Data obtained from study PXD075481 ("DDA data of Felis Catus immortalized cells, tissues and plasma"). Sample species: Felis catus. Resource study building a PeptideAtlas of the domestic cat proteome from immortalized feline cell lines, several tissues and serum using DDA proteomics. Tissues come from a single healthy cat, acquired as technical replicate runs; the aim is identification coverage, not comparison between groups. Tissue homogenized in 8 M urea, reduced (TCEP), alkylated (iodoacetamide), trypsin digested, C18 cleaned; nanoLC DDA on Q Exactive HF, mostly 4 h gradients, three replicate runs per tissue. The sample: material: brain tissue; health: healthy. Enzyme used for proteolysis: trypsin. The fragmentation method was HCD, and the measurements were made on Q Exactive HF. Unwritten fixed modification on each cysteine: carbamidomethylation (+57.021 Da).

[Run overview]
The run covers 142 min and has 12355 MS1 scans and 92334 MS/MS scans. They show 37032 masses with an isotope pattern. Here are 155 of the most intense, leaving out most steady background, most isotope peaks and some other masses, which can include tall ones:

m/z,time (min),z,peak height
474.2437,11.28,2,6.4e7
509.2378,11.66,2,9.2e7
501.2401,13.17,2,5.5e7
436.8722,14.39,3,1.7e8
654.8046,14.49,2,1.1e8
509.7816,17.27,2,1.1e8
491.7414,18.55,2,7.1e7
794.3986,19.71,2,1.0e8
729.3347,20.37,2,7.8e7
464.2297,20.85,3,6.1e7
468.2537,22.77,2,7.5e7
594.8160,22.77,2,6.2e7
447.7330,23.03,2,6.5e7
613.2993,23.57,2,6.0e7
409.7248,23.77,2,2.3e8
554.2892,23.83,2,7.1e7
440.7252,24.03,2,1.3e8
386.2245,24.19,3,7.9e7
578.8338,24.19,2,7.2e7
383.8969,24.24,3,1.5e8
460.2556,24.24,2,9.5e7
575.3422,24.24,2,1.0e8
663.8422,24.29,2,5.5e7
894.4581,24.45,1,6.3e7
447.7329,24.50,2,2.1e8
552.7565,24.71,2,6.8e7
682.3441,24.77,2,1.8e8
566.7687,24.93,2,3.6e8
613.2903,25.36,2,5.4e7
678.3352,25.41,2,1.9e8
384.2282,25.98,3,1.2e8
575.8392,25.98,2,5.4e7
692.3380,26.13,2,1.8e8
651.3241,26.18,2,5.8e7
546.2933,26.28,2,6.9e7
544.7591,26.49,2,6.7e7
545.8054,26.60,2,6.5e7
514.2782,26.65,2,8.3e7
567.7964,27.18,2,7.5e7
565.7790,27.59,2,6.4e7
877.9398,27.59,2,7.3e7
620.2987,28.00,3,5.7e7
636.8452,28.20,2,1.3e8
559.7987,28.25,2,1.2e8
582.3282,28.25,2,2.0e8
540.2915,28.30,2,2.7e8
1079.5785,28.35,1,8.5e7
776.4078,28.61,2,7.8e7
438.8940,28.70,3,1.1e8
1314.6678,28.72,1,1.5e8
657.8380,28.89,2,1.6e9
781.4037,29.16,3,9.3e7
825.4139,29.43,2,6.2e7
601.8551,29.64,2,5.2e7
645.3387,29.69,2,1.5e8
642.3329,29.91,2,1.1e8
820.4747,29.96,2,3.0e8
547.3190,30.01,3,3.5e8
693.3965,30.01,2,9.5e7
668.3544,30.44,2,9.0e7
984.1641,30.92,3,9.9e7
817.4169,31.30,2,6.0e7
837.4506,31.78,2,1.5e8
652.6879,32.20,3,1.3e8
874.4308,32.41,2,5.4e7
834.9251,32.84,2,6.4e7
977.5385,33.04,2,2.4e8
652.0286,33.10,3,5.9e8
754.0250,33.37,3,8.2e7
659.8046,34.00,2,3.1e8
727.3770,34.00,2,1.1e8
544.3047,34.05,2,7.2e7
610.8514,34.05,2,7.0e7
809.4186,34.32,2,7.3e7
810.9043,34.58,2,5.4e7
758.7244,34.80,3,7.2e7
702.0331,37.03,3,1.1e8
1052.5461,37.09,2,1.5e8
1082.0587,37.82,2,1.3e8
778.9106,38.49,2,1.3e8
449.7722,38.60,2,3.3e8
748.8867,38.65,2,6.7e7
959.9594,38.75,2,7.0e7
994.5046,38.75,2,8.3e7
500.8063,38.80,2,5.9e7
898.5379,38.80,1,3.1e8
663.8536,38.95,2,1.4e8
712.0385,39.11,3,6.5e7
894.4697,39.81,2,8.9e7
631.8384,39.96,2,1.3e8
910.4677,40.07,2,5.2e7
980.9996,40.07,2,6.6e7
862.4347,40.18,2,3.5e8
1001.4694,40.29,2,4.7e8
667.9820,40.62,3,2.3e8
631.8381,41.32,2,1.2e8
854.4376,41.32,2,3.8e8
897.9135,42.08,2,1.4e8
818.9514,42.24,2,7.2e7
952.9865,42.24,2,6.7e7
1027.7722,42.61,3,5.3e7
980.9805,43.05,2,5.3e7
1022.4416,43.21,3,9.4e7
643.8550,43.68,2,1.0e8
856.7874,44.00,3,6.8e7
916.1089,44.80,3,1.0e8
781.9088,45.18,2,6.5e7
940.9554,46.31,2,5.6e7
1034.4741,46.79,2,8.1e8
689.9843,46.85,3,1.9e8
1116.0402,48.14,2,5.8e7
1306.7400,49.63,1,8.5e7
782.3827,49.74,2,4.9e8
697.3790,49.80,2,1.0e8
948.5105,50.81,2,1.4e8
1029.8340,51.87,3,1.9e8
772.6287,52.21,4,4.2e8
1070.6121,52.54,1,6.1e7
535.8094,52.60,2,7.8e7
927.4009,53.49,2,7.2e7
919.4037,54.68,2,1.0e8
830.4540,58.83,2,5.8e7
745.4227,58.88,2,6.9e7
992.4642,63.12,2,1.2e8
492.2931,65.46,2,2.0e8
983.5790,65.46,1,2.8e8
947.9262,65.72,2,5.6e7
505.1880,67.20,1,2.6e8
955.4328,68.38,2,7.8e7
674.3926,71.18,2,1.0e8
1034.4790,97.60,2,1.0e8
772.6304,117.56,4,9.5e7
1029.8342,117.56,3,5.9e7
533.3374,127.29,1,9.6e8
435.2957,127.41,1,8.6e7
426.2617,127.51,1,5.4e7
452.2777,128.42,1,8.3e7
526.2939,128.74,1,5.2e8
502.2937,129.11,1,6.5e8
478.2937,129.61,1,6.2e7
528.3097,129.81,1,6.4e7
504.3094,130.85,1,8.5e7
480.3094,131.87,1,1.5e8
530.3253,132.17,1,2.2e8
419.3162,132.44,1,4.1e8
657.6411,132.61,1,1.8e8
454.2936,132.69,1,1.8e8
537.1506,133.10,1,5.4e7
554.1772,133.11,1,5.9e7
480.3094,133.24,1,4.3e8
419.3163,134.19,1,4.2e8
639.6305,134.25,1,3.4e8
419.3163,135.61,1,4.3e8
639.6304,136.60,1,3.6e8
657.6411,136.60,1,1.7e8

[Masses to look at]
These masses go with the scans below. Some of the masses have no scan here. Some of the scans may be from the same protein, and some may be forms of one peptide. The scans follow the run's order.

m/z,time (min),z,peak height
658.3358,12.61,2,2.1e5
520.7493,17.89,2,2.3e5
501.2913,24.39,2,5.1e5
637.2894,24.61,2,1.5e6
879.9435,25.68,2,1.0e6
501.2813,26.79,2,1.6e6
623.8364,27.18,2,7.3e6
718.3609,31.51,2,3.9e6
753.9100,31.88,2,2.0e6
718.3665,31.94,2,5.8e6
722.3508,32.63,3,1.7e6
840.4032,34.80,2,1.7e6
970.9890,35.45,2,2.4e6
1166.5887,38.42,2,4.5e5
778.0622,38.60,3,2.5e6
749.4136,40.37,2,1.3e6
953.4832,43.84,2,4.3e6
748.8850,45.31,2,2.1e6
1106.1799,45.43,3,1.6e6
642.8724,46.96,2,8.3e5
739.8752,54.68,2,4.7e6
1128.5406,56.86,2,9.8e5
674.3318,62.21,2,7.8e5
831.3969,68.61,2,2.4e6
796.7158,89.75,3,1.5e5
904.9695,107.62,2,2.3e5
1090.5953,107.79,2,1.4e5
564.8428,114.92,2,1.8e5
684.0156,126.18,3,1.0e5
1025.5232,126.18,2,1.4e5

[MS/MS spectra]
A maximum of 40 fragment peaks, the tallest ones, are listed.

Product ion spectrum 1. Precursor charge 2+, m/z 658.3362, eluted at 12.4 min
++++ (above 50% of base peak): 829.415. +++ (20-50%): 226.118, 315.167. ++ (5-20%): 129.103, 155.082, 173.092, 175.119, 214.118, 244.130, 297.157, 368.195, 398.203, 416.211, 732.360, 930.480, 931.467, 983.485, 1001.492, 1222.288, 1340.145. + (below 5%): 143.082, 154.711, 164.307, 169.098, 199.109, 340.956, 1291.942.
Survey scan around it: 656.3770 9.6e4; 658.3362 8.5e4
Putative peptide: ATAAATPASAGPSSR, probability 99%
Protein: Microtubule-associated protein (MAP4, A0ABI8AQJ9)
Matched peaks: 175.119 is y1, 732.360 is y8, 829.415 is y9, 930.480 is y10, 1001.492 is y11, 173.092 is b2, 244.130 is b3, 315.167 is b4, 983.485 is y11-H2O, 155.082 is b2-H2O, 226.118 is b3-H2O, 297.157 is b4-H2O, 368.195 is b5-H2O, 143.082 is int AA, 169.098 is int PA, 199.109 is int TP, 214.118 is int AAA

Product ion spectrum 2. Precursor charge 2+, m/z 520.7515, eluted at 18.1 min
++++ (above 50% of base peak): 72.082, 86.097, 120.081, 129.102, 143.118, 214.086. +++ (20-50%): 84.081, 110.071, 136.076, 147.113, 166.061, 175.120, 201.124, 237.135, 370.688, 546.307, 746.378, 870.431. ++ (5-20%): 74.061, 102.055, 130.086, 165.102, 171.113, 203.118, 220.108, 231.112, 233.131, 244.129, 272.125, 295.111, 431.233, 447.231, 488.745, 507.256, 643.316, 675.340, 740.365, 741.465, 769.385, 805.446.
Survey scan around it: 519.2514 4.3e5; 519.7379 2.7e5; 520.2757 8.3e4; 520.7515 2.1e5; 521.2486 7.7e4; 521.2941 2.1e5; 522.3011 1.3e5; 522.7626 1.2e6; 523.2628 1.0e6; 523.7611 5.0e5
Putative peptide: FM[Oxidation]AEVGTNR, probability 85%
Protein: Signal transducer and activator of transcription (STAT6, A0ABI7Y816)
Matched peaks: 175.120 is y1, 447.231 is y4, 546.307 is y5, 675.340 is y6, 746.378 is y7, 295.111 is b2, 231.112 is b2-CH4SO, 488.745 is p-CH4SO++, 72.082 is imm(V), 74.061 is imm(T), 102.055 is imm(E), 120.081 is imm(F)

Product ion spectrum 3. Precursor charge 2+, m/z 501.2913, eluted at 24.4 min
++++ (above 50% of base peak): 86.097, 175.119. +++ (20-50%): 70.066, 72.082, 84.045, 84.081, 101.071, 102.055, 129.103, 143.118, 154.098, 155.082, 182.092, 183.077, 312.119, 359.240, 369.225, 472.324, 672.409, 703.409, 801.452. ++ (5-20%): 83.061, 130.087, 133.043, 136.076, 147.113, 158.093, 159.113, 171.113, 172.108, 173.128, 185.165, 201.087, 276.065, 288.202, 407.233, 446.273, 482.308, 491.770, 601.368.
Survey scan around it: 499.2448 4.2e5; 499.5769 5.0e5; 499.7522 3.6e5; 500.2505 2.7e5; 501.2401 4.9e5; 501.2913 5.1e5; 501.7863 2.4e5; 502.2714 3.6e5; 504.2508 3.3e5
Putative peptide: GLQGTVALSR, probability 90%
Protein: N-6 adenine-specific DNA methyltransferase 1 (N6AMT1, A0ABI7YAJ0)
Matched peaks: 175.119 is y1, 446.273 is y4, 703.409 is y7, 171.113 is b2, 158.093 is y1-NH3, 407.233 is y8-H2O++, 143.118 is a2, 72.082 is imm(V), 84.045 is imm(Q-NH3), 86.097 is imm(L/I), 101.071 is imm(Q)
Looks chimeric with: QAEAELALR (2+, m/z 500.78): 288.202 is y2, 359.240 is y3, 472.324 is y4, 601.368 is y5, 672.409 is y6, 801.452 is y7

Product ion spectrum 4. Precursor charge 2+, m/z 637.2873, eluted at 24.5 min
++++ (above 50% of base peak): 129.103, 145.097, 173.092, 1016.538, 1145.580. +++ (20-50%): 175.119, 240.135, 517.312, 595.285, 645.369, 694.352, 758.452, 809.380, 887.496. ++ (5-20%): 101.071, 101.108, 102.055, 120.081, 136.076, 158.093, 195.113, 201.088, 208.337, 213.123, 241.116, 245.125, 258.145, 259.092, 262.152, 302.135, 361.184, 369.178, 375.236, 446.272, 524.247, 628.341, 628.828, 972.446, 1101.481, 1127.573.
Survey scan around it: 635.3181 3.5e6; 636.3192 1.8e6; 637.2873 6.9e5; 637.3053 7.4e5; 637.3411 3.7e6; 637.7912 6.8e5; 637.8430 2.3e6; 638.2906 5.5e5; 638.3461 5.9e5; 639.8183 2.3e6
Putative peptide: TAEYDVAYGER, probability 99%
Protein: VWFA domain-containing protein (COL6A1, A0ABI8AFY4)
Matched peaks: 175.119 is y1, 361.184 is y3, 524.247 is y4, 595.285 is y5, 694.352 is y6, 809.380 is y7, 972.446 is y8, 1101.481 is y9, 173.092 is b2, 302.135 is b3, 158.093 is y1-NH3, 145.097 is a2, 102.055 is imm(E), 136.076 is imm(Y)
Looks chimeric with: KEEELQAALSR (2+, m/z 637.34): 258.145 is b2, 262.152 is y2, 375.236 is y3, 446.272 is y4, 517.312 is y5, 645.369 is y6, 758.452 is y7, 887.496 is y8, 1016.538 is y9, 1145.580 is y10

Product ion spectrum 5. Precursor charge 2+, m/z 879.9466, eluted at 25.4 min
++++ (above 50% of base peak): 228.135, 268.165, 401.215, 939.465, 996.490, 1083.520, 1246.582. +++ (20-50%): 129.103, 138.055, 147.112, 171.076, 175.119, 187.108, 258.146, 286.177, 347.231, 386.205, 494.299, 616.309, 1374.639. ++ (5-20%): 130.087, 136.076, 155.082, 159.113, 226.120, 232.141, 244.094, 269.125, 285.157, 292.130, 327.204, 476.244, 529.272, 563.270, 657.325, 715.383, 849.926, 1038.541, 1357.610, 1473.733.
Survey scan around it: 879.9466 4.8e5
Putative peptide: VSVVQYSGPGQQQPER, probability 99%
Protein: VWFA domain-containing protein (COL6A1, A0ABI8AFY4)
Matched peaks: 175.119 is y1, 401.215 is y3, 529.272 is y4, 939.465 is y8, 996.490 is y9, 1083.520 is y10, 1246.582 is y11, 1374.639 is y12, 187.108 is b2, 286.177 is b3, 1357.610 is y12-NH3, 268.165 is b3-H2O, 159.113 is a2, 155.082 is int GP, 226.120 is int QP, 228.135 is int VQ, 292.130 is int QY, 327.204 is int VVQ, 136.076 is imm(Y)

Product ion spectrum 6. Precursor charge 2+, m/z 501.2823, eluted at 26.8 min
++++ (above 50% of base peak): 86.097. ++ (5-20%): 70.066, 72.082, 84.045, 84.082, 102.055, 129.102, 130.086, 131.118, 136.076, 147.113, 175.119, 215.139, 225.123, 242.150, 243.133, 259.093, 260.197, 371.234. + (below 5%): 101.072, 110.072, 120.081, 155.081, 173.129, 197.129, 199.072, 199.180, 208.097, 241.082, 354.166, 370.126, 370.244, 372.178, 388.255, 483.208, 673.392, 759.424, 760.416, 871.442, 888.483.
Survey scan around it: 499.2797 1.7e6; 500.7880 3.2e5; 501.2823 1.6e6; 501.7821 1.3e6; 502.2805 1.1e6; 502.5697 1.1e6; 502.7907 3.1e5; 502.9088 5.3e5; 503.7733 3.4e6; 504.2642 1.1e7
Putative peptide: LEEAEGIIK, probability 80%
Protein: Amino acid transporter transmembrane domain-containing protein (SLC38A10, A0ABI7ZSR8), if the peptide is right
Matched peaks: 147.113 is y1, 260.197 is y2, 759.424 is y7, 243.133 is b2, 372.178 is b3, 129.102 is y1-H2O, 130.086 is y1-NH3, 871.442 is y8-NH3, 225.123 is b2-H2O, 354.166 is b3-H2O, 215.139 is a2, 241.082 is int EE-H2O, 259.093 is int EE, 84.045 is imm(E-H2O), 84.082 is imm(K-NH3), 86.097 is imm(L/I), 102.055 is imm(E)

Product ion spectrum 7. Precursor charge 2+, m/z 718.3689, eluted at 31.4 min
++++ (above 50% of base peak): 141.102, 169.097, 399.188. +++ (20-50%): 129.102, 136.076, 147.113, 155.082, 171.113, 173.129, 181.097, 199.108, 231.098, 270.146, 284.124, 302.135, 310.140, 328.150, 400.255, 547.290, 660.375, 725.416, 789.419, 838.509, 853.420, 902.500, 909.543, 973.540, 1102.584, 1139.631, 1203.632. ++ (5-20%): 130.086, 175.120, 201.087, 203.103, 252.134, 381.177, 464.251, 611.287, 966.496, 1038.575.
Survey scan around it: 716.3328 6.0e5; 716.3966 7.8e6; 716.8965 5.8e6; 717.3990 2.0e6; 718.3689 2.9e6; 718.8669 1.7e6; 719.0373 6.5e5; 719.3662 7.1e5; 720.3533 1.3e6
Putative peptide: APTEALEIM[Oxidation]M[Oxidation]GLK, probability 99%
Protein: Microtubule-associated protein (MAP4, A0ABI8AQJ9)
Matched peaks: 147.113 is y1, 464.251 is y4, 611.287 is y5, 853.420 is y7, 966.496 is y8, 169.097 is b2, 270.146 is b3, 399.188 is b4, 129.102 is y1-H2O, 130.086 is y1-NH3, 400.255 is y4-CH4SO, 547.290 is y5-CH4SO, 660.375 is y6-CH4SO, 789.419 is y7-CH4SO, 902.500 is y8-CH4SO, 973.540 is y9-CH4SO, 1102.584 is y10-CH4SO, 1203.632 is y11-CH4SO, 252.134 is b3-H2O, 381.177 is b4-H2O, 141.102 is a2, 284.124 is int TEA-H2O, 302.135 is int TEA, 310.140 is int PTE-H2O, 328.150 is int PTE

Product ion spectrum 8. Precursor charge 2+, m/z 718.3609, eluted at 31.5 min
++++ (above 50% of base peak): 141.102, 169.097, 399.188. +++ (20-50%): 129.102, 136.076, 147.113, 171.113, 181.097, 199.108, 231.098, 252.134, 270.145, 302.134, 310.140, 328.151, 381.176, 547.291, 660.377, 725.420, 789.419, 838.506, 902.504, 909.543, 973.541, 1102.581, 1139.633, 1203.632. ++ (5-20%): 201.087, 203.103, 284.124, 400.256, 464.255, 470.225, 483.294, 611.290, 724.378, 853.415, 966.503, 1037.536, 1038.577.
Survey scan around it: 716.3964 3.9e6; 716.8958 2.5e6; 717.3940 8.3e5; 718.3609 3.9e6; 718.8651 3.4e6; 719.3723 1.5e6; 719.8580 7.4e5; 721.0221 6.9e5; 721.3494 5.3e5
Same precursor as scan 7 and at about the same time. Recurring here: scan 7's b2, b3, b4, y1, y4, y5, y7 and y8.
Putative peptide: APTEALEIM[Oxidation]M[Oxidation]GLK, probability 99%
Protein: Microtubule-associated protein (MAP4, A0ABI8AQJ9)
Matched peaks: 147.113 is y1, 464.255 is y4, 611.290 is y5, 724.378 is y6, 853.415 is y7, 966.503 is y8, 1037.536 is y9, 169.097 is b2, 270.145 is b3, 399.188 is b4, 470.225 is b5, 129.102 is y1-H2O, 400.256 is y4-CH4SO, 547.291 is y5-CH4SO, 660.377 is y6-CH4SO, 789.419 is y7-CH4SO, 902.504 is y8-CH4SO, 973.541 is y9-CH4SO, 1102.581 is y10-CH4SO, 1203.632 is y11-CH4SO, 252.134 is b3-H2O, 381.176 is b4-H2O, 141.102 is a2, 284.124 is int TEA-H2O, 302.134 is int TEA, 310.140 is int PTE-H2O, 328.151 is int PTE

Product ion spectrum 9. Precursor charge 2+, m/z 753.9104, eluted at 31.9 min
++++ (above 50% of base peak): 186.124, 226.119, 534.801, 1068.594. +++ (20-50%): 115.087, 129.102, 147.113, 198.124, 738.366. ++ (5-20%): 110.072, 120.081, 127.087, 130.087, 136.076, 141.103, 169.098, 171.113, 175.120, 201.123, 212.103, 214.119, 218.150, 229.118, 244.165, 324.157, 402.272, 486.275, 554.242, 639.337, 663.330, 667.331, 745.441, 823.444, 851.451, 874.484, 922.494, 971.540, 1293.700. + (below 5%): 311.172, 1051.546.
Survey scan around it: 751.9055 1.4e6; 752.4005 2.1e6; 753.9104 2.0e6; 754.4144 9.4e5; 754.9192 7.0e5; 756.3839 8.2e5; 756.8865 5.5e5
Putative peptide: NVPQPPETEIALAK, probability 99%
Protein: Microtubule-associated protein (MAP4, A0ABI8AQJ9)
Matched peaks: 147.113 is y1, 218.150 is y2, 402.272 is y4, 745.441 is y7, 874.484 is y8, 971.540 is y9, 486.275 is y9++, 1068.594 is y10, 534.801 is y10++, 1293.700 is y12, 214.119 is b2, 311.172 is b3, 129.102 is y1-H2O, 130.087 is y1-NH3, 201.123 is y2-NH3, 186.124 is a2, 198.124 is int PQ-CO, 226.119 is int PQ, 324.157 is int PPE, 554.242 is int PPETE, 667.331 is int PPETEI

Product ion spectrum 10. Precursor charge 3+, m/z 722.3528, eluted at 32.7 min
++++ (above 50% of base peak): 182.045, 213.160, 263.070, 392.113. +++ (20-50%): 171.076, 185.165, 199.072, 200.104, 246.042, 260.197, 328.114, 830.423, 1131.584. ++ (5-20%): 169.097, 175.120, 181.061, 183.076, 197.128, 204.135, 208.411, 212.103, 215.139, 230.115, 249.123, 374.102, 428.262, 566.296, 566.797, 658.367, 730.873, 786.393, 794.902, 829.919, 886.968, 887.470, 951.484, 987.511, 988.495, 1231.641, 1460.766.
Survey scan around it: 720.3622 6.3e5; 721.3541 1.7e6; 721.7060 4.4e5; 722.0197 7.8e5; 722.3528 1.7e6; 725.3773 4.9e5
Putative peptide: DM[Oxidation]EIAQTQ[Deamidated]EEVREEAQLK isolated at M+1, probability 40% / DM[Oxidation]EIAQTQEEVREEAQ[Deamidated]LK isolated at M+1, probability 35% / DM[Oxidation]EIAQ[Deamidated]TQEEVREEAQLK isolated at M+1, probability 5%
Protein: Microtubule-associated protein (MAP4, A0ABI8AQJ9), if the peptide is right
Matched peaks (first sequence): 260.197 is y2, 730.873 is y12++, 794.902 is y13++, 830.423 is y14++, 886.968 is y15++, 951.484 is y16++, 263.070 is b2, 392.113 is b3, 786.393 is y13-NH3++, 199.072 is b2-CH4SO, 328.114 is b3-CH4SO, 374.102 is b3-H2O, 887.470 is y15++ isotope

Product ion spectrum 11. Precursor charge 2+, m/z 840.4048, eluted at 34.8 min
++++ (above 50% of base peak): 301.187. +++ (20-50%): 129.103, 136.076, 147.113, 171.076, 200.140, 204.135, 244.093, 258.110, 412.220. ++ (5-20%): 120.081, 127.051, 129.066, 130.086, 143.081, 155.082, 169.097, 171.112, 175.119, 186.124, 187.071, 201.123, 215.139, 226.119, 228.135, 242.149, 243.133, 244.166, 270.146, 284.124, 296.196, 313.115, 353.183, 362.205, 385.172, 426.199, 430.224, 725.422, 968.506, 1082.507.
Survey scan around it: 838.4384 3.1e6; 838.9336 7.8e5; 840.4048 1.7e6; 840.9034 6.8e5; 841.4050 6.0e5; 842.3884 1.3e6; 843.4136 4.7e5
Putative peptide: ADALQVGASQFESSAAK, probability 85%
Protein: V-SNARE coiled-coil homology domain-containing protein (VAMP1, A0ABI7Y252)
Matched peaks: 147.113 is y1, 1082.507 is y11, 187.071 is b2, 258.110 is b3, 129.103 is y1-H2O, 130.086 is y1-NH3, 200.140 is y2-H2O, 201.123 is y2-NH3, 353.183 is b4-H2O, 120.081 is imm(F)

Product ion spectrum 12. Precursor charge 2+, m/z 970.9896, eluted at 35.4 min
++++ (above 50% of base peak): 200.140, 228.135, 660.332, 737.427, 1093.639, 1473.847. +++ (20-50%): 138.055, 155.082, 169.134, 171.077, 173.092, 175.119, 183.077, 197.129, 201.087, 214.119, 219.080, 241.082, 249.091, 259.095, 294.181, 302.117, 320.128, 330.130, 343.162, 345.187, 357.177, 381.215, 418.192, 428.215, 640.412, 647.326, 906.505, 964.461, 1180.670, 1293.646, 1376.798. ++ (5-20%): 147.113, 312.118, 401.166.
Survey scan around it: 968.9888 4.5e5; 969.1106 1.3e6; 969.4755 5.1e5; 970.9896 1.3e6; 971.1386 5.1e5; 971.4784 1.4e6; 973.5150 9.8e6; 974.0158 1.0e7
Putative peptide: AAAFVTSPPINPDPTTADR, probability 60%
Protein: Dihydropyrimidinase like 4 (DPYSL4, A0ABI7X607), if the peptide is right
Matched peaks: 175.119 is y1, 660.332 is y6, 1293.646 is y12, 647.326 is y12++, 214.119 is b3

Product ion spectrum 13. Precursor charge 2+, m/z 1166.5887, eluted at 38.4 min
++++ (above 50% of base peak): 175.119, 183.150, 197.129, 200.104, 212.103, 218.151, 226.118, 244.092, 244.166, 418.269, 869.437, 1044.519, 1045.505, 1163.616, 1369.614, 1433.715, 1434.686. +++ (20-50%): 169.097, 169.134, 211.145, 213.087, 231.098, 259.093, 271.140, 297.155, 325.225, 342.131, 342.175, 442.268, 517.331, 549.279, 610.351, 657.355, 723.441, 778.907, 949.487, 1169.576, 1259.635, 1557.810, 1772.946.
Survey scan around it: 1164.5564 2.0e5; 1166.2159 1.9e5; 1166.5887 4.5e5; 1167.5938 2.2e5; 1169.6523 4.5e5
Putative peptide: ETEEAPVKDAVLSTETDVSLAK, probability 90%
Protein: Microtubule-associated protein (MAP4, A0ABI8AQJ9)
Matched peaks: 218.151 is y2, 418.269 is y4, 517.331 is y5, 1163.616 is y11, 1772.946 is y17, 231.098 is b2, 1169.576 is b11, 213.087 is b2-H2O, 342.131 is b3-H2O, 325.225 is int PVK

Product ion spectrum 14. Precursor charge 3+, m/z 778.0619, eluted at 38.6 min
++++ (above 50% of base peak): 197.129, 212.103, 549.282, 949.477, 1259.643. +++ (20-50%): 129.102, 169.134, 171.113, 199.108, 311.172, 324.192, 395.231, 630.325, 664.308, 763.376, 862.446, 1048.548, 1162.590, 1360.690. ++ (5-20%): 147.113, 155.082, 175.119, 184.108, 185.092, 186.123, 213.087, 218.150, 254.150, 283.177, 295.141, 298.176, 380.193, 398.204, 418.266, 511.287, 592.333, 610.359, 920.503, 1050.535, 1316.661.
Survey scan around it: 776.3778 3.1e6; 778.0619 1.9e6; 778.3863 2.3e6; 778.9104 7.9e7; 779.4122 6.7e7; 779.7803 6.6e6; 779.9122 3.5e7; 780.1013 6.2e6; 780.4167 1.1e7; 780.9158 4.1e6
Putative peptide: ETEEAPVKDAVLSTETDVSLAK, probability 60%
Protein: Microtubule-associated protein (MAP4, A0ABI8AQJ9), if the peptide is right
Matched peaks: 147.113 is y1, 218.150 is y2, 418.266 is y4, 862.446 is y8, 1050.535 is y10, 129.102 is y1-H2O, 213.087 is b2-H2O
Looks chimeric with: VPTPNVSVVDLTCR (2+, m/z 778.91): 175.119 is y1, 197.129 is b2, 298.176 is b3, 395.231 is b4, 549.282 is y4, 664.308 is y5, 763.376 is y6, 949.477 is y8, 1048.548 is y9, 1162.590 is y10, 1259.643 is y11, 1360.690 is y12

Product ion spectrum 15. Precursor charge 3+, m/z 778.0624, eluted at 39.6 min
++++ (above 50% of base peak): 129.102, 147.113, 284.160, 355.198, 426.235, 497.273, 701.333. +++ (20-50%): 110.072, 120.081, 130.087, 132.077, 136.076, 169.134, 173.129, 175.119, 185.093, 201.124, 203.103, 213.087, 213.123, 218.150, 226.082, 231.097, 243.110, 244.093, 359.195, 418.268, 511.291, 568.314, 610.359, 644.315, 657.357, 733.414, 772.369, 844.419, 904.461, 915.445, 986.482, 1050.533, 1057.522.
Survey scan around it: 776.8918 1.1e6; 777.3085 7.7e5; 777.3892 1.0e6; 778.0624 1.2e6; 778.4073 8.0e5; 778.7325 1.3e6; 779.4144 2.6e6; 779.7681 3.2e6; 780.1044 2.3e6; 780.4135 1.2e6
The same neutral mass as scan 13, in a different charge state. Recurring here: scan 13's b2, y2 and y4.
Putative peptide: ETEEAPVKDAVLSTETDVSLAK, probability 90%
Protein: Microtubule-associated protein (MAP4, A0ABI8AQJ9)
Matched peaks: 147.113 is y1, 218.150 is y2, 418.268 is y4, 733.414 is y7, 1050.533 is y10, 231.097 is b2, 129.102 is y1-H2O, 130.087 is y1-NH3, 201.124 is y2-NH3, 213.087 is b2-H2O, 203.103 is a2, 511.291 is int PVKDA, 610.359 is int PVKDAV

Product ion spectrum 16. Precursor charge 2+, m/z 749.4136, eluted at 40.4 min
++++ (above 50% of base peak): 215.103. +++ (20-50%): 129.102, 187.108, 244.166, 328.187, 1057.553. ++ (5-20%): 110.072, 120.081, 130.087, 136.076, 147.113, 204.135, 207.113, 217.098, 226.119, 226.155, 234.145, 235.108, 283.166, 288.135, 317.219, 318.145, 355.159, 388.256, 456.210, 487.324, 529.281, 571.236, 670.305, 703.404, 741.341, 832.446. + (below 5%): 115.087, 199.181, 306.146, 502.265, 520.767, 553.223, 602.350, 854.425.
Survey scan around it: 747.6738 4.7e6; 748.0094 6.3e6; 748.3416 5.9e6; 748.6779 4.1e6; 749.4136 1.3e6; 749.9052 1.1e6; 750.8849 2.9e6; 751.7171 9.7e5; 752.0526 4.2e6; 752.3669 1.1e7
Putative peptide: DVLLPQETDVALGK, probability 99%
Protein: Microtubule-associated protein (MAP4, A0ABI8AQJ9)
Matched peaks: 147.113 is y1, 204.135 is y2, 317.219 is y3, 388.256 is y4, 487.324 is y5, 602.350 is y6, 703.404 is y7, 832.446 is y8, 1057.553 is y10, 529.281 is y10++, 215.103 is b2, 328.187 is b3, 129.102 is y1-H2O, 130.087 is y1-NH3, 520.767 is y10-NH3++, 187.108 is a2, 226.119 is int PQ, 355.159 is int PQE, 456.210 is int PQET, 571.236 is int PQETD, 670.305 is int PQETDV

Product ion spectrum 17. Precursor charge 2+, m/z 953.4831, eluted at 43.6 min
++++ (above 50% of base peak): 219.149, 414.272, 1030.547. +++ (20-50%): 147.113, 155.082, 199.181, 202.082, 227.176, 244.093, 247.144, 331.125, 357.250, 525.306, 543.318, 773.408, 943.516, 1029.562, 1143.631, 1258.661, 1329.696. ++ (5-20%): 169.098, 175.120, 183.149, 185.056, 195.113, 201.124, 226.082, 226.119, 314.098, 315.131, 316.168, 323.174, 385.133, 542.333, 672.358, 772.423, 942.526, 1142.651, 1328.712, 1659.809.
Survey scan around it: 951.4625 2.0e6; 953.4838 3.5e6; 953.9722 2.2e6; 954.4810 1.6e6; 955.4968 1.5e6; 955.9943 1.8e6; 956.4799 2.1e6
Putative peptide: VFSNEADLSGITEQGPLK isolated at M+1, probability 90%
Protein: Serpin domain-containing protein (SERPINA4, A0ABI7Y024)
Matched peaks: 147.113 is y1, 357.250 is y3, 414.272 is y4, 542.333 is y5, 772.423 is y7, 942.526 is y9, 1029.562 is y10, 1142.651 is y11, 1328.712 is y13, 247.144 is b2, 525.306 is y5-NH3, 316.168 is b3-H2O, 219.149 is a2, 315.131 is int NEA, 331.125 is int SNE

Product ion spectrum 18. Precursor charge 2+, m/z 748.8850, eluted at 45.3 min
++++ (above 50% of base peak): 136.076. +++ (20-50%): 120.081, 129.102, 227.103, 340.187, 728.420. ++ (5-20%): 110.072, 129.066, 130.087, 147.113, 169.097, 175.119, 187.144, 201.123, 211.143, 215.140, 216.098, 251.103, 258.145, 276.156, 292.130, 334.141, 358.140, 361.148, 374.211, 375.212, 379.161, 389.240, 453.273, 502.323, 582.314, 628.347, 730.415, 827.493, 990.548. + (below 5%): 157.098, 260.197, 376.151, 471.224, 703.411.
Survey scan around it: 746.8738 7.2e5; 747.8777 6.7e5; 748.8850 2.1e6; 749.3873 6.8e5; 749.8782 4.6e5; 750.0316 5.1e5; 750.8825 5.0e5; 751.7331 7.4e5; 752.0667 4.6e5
Putative peptide: AGYSQYVPEILEK, probability 99%
Protein: PROP1-like PPR domain-containing protein (LRPPRC, A0ABI7XU63)
Matched peaks: 147.113 is y1, 276.156 is y2, 389.240 is y3, 502.323 is y4, 728.420 is y6, 827.493 is y7, 990.548 is y8, 129.066 is b2, 292.130 is b3, 379.161 is b4, 129.102 is y1-H2O, 130.087 is y1-NH3, 258.145 is y2-H2O, 361.148 is b4-H2O, 216.098 is int SQ, 227.103 is int PE, 251.103 is int YS, 340.187 is int PEI, 453.273 is int PEIL, 582.314 is int PEILE, 136.076 is imm(Y)

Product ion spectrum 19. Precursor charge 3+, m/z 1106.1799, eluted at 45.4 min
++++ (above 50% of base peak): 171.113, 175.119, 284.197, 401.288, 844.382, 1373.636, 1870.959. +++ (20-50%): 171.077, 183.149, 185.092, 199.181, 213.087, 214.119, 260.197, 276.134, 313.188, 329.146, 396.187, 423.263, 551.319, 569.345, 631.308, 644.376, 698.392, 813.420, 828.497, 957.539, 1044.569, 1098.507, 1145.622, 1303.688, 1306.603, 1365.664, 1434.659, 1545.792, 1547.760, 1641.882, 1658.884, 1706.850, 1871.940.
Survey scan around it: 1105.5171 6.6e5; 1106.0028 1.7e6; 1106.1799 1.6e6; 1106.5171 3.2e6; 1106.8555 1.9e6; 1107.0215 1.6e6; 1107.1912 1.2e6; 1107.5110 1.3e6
Putative peptide: AVLASM[Oxidation]DNENM[Oxidation]HTPDIGGQGTTSEAIQDIIR, probability 90%
Protein: Isocitrate dehydrogenase [NAD] subunit, mitochondrial (IDH3G, A0ABI7VT04)
Matched peaks: 175.119 is y1, 401.288 is y3, 644.376 is y5, 828.497 is y7, 957.539 is y8, 1044.569 is y9, 1145.622 is y10, 1303.688 is y12, 1545.792 is y15, 1658.884 is y16, 1870.959 is y18, 171.113 is b2, 284.197 is b3, 185.092 is int PD-CO, 213.087 is int PD, 313.188 is int AIQ

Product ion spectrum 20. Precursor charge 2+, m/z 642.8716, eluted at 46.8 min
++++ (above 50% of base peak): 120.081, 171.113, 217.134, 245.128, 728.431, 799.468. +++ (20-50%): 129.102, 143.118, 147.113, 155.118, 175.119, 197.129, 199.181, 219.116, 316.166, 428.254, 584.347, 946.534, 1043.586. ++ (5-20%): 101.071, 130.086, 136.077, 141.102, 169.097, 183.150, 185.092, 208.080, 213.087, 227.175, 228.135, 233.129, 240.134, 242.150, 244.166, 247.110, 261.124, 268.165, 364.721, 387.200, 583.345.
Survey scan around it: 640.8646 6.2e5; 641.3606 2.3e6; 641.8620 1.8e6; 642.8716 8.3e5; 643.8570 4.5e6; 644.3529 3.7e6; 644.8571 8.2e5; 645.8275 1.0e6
Putative peptide: GLAPFAPITLER, probability 99%
Protein: Angiotensinogen (AGT, A0ABI7XUA2)
Matched peaks: 175.119 is y1, 728.431 is y6, 364.721 is y6++, 799.468 is y7, 946.534 is y8, 1043.586 is y9, 171.113 is b2, 242.150 is b3, 143.118 is a2, 141.102 is int AP-CO, 169.097 is int AP, 217.134 is int PF-CO, 245.128 is int PF, 316.166 is int APF, 120.081 is imm(F)

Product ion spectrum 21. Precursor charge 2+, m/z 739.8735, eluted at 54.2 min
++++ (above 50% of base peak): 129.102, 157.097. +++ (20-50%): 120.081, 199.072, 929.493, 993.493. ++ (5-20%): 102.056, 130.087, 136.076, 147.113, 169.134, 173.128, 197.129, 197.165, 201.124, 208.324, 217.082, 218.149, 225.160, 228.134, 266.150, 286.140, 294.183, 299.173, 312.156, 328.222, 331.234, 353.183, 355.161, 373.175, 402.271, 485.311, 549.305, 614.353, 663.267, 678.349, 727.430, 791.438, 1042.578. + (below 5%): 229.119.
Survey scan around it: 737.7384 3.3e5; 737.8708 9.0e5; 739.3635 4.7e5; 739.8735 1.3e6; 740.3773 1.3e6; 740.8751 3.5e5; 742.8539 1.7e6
Putative peptide: GVESLSDIEM[Oxidation]ALAK, probability 99%
Protein: Microtubule-associated protein (MAP4, A0ABI8AQJ9)
Matched peaks: 147.113 is y1, 218.149 is y2, 331.234 is y3, 402.271 is y4, 549.305 is y5, 678.349 is y6, 791.438 is y7, 993.493 is y9, 157.097 is b2, 286.140 is b3, 373.175 is b4, 130.087 is y1-NH3, 201.124 is y2-NH3, 485.311 is y5-CH4SO, 614.353 is y6-CH4SO, 929.493 is y9-CH4SO, 1042.578 is y10-CH4SO, 355.161 is b4-H2O, 129.102 is a2, 199.072 is int ES-H2O, 217.082 is int ES, 229.119 is int VE, 102.056 is imm(E)

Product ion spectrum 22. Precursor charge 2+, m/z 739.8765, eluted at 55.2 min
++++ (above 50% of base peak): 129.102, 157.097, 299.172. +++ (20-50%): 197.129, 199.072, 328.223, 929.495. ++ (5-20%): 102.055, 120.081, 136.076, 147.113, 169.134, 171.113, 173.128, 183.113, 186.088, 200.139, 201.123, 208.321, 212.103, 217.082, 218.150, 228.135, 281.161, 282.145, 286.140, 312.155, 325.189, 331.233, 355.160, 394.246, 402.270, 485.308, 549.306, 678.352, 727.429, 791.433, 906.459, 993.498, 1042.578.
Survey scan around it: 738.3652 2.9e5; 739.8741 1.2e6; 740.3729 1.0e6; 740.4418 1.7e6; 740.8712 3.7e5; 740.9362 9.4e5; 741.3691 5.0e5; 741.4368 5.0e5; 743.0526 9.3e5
Same precursor as scan 21. The peaks in common include that scan's y1, y2, y3, y4, y5, y6, y7 and y9.
Putative peptide: GVESLSDIEM[Oxidation]ALAK, probability 99%
Protein: Microtubule-associated protein (MAP4, A0ABI8AQJ9)
Matched peaks: 147.113 is y1, 218.150 is y2, 331.233 is y3, 402.270 is y4, 549.306 is y5, 678.352 is y6, 791.433 is y7, 906.459 is y8, 993.498 is y9, 157.097 is b2, 286.140 is b3, 200.139 is y2-H2O, 201.123 is y2-NH3, 485.308 is y5-CH4SO, 929.495 is y9-CH4SO, 1042.578 is y10-CH4SO, 355.160 is b4-H2O, 129.102 is a2, 199.072 is int ES-H2O, 217.082 is int ES, 102.055 is imm(E)

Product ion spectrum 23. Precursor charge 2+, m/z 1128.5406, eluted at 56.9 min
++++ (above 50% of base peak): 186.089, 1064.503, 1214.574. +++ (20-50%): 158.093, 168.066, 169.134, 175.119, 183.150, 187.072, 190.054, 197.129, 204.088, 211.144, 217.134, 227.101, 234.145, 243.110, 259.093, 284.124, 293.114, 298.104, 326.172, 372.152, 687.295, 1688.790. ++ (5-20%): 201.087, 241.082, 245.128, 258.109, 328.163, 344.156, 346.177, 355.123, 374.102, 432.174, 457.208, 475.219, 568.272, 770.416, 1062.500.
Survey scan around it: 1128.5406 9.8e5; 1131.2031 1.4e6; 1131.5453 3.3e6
Putative peptide: NAGEPVPFTEPPESFEFYAK, probability 90%
Protein: PROP1-like PPR domain-containing protein (LRPPRC, A0ABI7XU63)
Matched peaks: 1214.574 is y10, 1688.790 is y14, 186.089 is b2, 243.110 is b3, 372.152 is b4, 568.272 is b6, 1062.500 is y19-H2O++, 355.123 is b4-NH3, 158.093 is a2, 344.156 is a4, 258.109 is int AGE, 284.124 is int GEP, 326.172 is int EPV, 346.177 is int PFT, 475.219 is int PFTE, 687.295 is int PPESFE

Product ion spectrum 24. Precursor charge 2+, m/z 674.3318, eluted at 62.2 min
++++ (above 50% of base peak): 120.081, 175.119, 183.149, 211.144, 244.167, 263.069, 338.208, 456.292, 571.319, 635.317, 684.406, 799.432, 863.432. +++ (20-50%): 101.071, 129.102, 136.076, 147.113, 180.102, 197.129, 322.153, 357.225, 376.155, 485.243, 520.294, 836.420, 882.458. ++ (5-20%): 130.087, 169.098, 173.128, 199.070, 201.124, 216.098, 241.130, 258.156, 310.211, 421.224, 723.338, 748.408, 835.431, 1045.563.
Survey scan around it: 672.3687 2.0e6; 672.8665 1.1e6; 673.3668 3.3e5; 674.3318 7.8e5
Putative peptide: [Gln->pyro-Glu]-QLLM[Oxidation]DLDVVM[Oxidation]R, probability 99%
Protein: mitogen-activated protein kinase kinase (MAP2K4, A0ABI8A348)
Matched peaks: 175.119 is y1, 322.153 is y2, 421.224 is y3, 520.294 is y4, 635.317 is y5, 748.408 is y6, 863.432 is y7, 338.208 is b3, 485.243 is b4, 258.156 is y2-CH4SO, 357.225 is y3-CH4SO, 456.292 is y4-CH4SO, 571.319 is y5-CH4SO, 684.406 is y6-CH4SO, 799.432 is y7-CH4SO, 197.129 is a2, 310.211 is a3, 376.155 is int LM[Oxidation]D, 101.071 is imm(Q)

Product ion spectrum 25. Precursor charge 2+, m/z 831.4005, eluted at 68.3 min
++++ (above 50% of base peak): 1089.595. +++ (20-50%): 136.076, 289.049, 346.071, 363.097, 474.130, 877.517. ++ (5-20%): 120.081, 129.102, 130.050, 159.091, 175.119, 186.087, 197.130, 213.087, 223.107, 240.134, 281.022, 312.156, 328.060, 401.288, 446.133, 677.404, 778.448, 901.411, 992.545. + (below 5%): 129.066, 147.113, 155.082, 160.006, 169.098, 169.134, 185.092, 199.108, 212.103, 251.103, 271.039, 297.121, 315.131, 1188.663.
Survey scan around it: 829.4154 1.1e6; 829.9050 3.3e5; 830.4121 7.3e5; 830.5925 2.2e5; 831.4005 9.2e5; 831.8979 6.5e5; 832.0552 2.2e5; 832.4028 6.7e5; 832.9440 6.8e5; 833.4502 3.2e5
Putative peptide: unassigned

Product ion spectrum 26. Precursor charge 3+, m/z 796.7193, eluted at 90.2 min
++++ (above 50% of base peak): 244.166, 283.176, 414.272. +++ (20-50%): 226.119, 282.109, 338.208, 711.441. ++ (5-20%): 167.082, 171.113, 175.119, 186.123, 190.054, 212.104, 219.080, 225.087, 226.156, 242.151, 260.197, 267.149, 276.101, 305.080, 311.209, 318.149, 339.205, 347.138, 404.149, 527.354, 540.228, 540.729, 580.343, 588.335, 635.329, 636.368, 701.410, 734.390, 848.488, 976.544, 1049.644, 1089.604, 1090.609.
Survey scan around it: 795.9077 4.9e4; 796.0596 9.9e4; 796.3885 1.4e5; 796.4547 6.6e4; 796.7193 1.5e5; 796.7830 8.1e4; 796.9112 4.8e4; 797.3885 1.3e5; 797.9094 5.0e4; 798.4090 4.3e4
Putative peptide: not identified

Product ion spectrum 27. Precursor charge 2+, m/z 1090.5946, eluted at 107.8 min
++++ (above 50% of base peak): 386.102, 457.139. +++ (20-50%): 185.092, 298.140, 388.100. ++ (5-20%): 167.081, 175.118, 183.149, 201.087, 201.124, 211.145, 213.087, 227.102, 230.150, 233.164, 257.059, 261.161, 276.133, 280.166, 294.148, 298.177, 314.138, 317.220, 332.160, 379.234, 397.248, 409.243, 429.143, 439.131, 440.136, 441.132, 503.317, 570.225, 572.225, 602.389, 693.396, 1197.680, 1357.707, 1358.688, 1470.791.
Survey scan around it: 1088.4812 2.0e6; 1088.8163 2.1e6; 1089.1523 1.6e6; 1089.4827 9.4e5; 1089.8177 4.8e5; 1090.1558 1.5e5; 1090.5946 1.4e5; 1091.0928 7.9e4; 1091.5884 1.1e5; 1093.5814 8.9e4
Putative peptide: DPTPLSVLCGPDVQVVSVGIK, probability 90%
Protein: VWFA domain-containing protein (COL6A1, A0ABI8AFY4)
Matched peaks: 317.220 is y3, 503.317 is y5, 602.389 is y6, 1197.680 is y12, 1357.707 is y13, 1470.791 is y14, 213.087 is b2, 314.138 is b3, 185.092 is a2

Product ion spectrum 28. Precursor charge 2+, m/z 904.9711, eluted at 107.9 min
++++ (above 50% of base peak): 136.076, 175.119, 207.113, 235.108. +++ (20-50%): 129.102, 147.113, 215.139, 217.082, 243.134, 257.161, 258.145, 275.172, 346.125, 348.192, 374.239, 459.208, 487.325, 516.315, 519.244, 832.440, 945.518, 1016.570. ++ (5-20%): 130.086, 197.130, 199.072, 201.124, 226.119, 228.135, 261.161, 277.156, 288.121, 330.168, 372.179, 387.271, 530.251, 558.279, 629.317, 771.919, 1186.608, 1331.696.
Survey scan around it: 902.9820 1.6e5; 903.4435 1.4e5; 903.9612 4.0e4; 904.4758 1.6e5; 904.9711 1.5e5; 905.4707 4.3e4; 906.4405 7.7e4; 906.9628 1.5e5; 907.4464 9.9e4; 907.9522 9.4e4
Putative peptide: AYLESEVAISEELVQK isolated at M+1, probability 90%
Protein: Reticulon (RTN4, A0ABI7VS56)
Matched peaks: 147.113 is y1, 275.172 is y2, 374.239 is y3, 487.325 is y4, 832.440 is y7, 945.518 is y8, 1016.570 is y9, 1331.696 is y12, 235.108 is b2, 348.192 is b3, 129.102 is y1-H2O, 130.086 is y1-NH3, 257.161 is y2-H2O, 258.145 is y2-NH3, 207.113 is a2, 199.072 is int ES-H2O, 201.124 is int IS, 215.139 is int LE-CO, 217.082 is int ES, 228.135 is int VQ, 243.134 is int LE, 277.156 is int YL, 330.168 is int LES, 346.125 is int ESE, 372.179 is int EEL, 459.208 is int LESE, 136.076 is imm(Y)

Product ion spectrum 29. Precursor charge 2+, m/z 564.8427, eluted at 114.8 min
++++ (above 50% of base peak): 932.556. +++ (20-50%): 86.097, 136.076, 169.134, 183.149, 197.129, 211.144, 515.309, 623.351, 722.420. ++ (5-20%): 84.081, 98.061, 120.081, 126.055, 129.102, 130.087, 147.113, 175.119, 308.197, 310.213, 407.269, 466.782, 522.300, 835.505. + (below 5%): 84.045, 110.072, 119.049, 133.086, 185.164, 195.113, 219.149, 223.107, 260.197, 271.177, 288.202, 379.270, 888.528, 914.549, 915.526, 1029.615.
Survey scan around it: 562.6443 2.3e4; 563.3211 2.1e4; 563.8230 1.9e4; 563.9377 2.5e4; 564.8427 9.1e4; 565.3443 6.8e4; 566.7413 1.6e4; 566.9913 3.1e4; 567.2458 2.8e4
Putative peptide: VPPLVTSFIR, probability 99%
Protein: Glutathione-dependent dehydroascorbate reductase (GSTO1, A0ABI7VZF3)
Matched peaks: 175.119 is y1, 288.202 is y2, 522.300 is y4, 623.351 is y5, 722.420 is y6, 835.505 is y7, 932.556 is y8, 466.782 is y8++, 1029.615 is y9, 515.309 is y9++, 197.129 is b2, 407.269 is b4, 271.177 is y2-NH3, 914.549 is y8-H2O, 915.526 is y8-NH3, 169.134 is a2, 379.270 is a4, 183.149 is int PL-CO, 195.113 is int PP, 211.144 is int PL, 308.197 is int PPL, 310.213 is int PLV, 86.097 is imm(L/I), 120.081 is imm(F)

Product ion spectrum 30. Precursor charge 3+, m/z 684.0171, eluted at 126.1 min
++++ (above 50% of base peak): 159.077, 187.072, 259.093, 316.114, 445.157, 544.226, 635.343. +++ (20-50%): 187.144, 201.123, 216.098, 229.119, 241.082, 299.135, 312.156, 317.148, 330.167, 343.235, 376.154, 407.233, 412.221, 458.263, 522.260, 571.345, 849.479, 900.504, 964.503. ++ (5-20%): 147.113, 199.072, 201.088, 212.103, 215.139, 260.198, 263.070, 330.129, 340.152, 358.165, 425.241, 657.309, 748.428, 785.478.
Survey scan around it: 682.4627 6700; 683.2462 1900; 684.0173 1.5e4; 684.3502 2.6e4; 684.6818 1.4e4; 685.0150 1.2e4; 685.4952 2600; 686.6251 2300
Putative peptide: DAEEVISQTIDTIIDM[Oxidation]IK, probability 99%
Protein: VWFA domain-containing protein (COL6A1, A0ABI8AFY4)
Matched peaks: 147.113 is y1, 260.198 is y2, 407.233 is y3, 522.260 is y4, 635.343 is y5, 748.428 is y6, 849.479 is y7, 425.241 is y7++, 964.503 is y8, 187.072 is b2, 316.114 is b3, 445.157 is b4, 544.226 is b5, 657.309 is b6, 343.235 is y3-CH4SO, 458.263 is y4-CH4SO, 571.345 is y5-CH4SO, 785.478 is y7-CH4SO, 900.504 is y8-CH4SO, 159.077 is a2, 187.144 is int TI-CO, 201.088 is int AE, 201.123 is int IS, 215.139 is int TI, 216.098 is int SQ, 229.119 is int EV, 241.082 is int EE-H2O, 259.093 is int EE, 263.070 is int DM[Oxidation], 299.135 is int SQT-H2O, 312.156 is int TID-H2O, 317.148 is int SQT, 330.129 is int AEE, 330.167 is int TID, 376.154 is int IDM[Oxidation]

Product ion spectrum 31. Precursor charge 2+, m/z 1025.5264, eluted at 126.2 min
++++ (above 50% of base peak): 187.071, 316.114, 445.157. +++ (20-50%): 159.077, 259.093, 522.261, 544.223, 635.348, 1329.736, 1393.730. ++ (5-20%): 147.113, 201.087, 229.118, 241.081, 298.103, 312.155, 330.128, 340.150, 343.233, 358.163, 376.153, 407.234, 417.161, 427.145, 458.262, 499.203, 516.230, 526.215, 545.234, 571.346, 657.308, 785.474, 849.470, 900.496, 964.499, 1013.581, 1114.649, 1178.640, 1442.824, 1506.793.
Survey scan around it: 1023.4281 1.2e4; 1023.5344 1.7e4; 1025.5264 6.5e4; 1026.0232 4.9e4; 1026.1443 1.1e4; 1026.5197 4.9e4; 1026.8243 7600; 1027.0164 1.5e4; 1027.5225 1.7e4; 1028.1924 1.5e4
Same neutral mass as scan 30, in a different charge state and at about the same time. The peaks in common include that scan's b5, b6, y1, y3, y4, y5, y7 and y8.
Putative peptide: DAEEVISQTIDTIIDM[Oxidation]IK, probability 99%
Protein: VWFA domain-containing protein (COL6A1, A0ABI8AFY4)
Matched peaks: 147.113 is y1, 407.234 is y3, 522.261 is y4, 635.348 is y5, 849.470 is y7, 964.499 is y8, 1178.640 is y10, 1393.730 is y12, 1506.793 is y13, 187.071 is b2, 316.114 is b3, 445.157 is b4, 544.223 is b5, 657.308 is b6, 343.233 is y3-CH4SO, 458.262 is y4-CH4SO, 571.346 is y5-CH4SO, 785.474 is y7-CH4SO, 1013.581 is y9-CH4SO, 298.103 is b3-H2O, 427.145 is b4-H2O, 526.215 is b5-H2O, 159.077 is a2, 417.161 is a4, 516.230 is a5, 201.087 is int AE, 229.118 is int EV, 241.081 is int EE-H2O, 259.093 is int EE, 330.128 is int AEE, 340.150 is int EEV-H2O, 358.163 is int EEV, 376.153 is int IDM[Oxidation]

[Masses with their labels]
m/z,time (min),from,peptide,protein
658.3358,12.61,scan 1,ATAAATPASAGPSSR,MAP4
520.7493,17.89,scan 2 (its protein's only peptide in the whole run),FM[Oxidation]AEVGTNR,STAT6 (rests on one peptide)
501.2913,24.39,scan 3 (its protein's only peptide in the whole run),GLQGTVALSR,N6AMT1 (rests on one peptide)
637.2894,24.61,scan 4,TAEYDVAYGER,COL6A1
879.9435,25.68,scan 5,VSVVQYSGPGQQQPER,COL6A1
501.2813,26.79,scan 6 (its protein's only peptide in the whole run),LEEAEGIIK (uncertain),"SLC38A10, if the peptide is right (rests on one peptide)"
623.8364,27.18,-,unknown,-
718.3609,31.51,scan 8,APTEALEIM[Oxidation]M[Oxidation]GLK,MAP4
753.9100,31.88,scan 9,NVPQPPETEIALAK,MAP4
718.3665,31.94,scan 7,APTEALEIM[Oxidation]M[Oxidation]GLK,MAP4
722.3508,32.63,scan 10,DM[Oxidation]EIAQTQ[Deamidated]EEVREEAQLK isolated at M+1 (only a guess),"MAP4, if the peptide is right"
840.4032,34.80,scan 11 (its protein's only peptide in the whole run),ADALQVGASQFESSAAK,VAMP1 (rests on one peptide)
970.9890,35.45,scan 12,AAAFVTSPPINPDPTTADR (uncertain),"DPYSL4, if the peptide is right"
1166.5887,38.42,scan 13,ETEEAPVKDAVLSTETDVSLAK,MAP4
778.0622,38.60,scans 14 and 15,ETEEAPVKDAVLSTETDVSLAK,MAP4
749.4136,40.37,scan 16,DVLLPQETDVALGK,MAP4
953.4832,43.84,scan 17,VFSNEADLSGITEQGPLK isolated at M+1,SERPINA4
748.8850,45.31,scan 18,AGYSQYVPEILEK,LRPPRC
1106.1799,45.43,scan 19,AVLASM[Oxidation]DNENM[Oxidation]HTPDIGGQGTTSEAIQDIIR,IDH3G
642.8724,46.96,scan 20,GLAPFAPITLER,AGT
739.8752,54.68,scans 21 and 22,GVESLSDIEM[Oxidation]ALAK,MAP4
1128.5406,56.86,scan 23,NAGEPVPFTEPPESFEFYAK,LRPPRC
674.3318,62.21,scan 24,[Gln->pyro-Glu]-QLLM[Oxidation]DLDVVM[Oxidation]R,MAP2K4
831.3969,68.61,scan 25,unknown,-
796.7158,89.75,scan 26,unknown,-
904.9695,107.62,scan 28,AYLESEVAISEELVQK isolated at M+1,RTN4
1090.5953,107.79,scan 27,DPTPLSVLCGPDVQVVSVGIK,COL6A1
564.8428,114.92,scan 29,VPPLVTSFIR,GSTO1
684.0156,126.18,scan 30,DAEEVISQTIDTIIDM[Oxidation]IK,COL6A1
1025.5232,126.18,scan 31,DAEEVISQTIDTIIDM[Oxidation]IK,COL6A1

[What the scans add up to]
- Scans 1, 7, 8, 9, 13, 15, 16, 21 and 22: 6 peptides of Microtubule-associated protein (MAP4, A0ABI8AQJ9). These scans cover residues 237-249, 314-335, 386-399, 482-495, 524-537 and 1917-1931 of its 2258 residues. Scans 10 and 14 may belong here too.
- Scans 4, 5, 27, 30 and 31: 4 peptides of VWFA domain-containing protein (COL6A1, A0ABI8AFY4). These scans cover residues 223-240, 737-757, 872-887 and 990-1000 of its 1027 residues.
- Scans 18 and 23: 2 peptides of PROP1-like PPR domain-containing protein (LRPPRC, A0ABI7XU63). These scans cover residues 315-327 and 1375-1394 of its 1404 residues.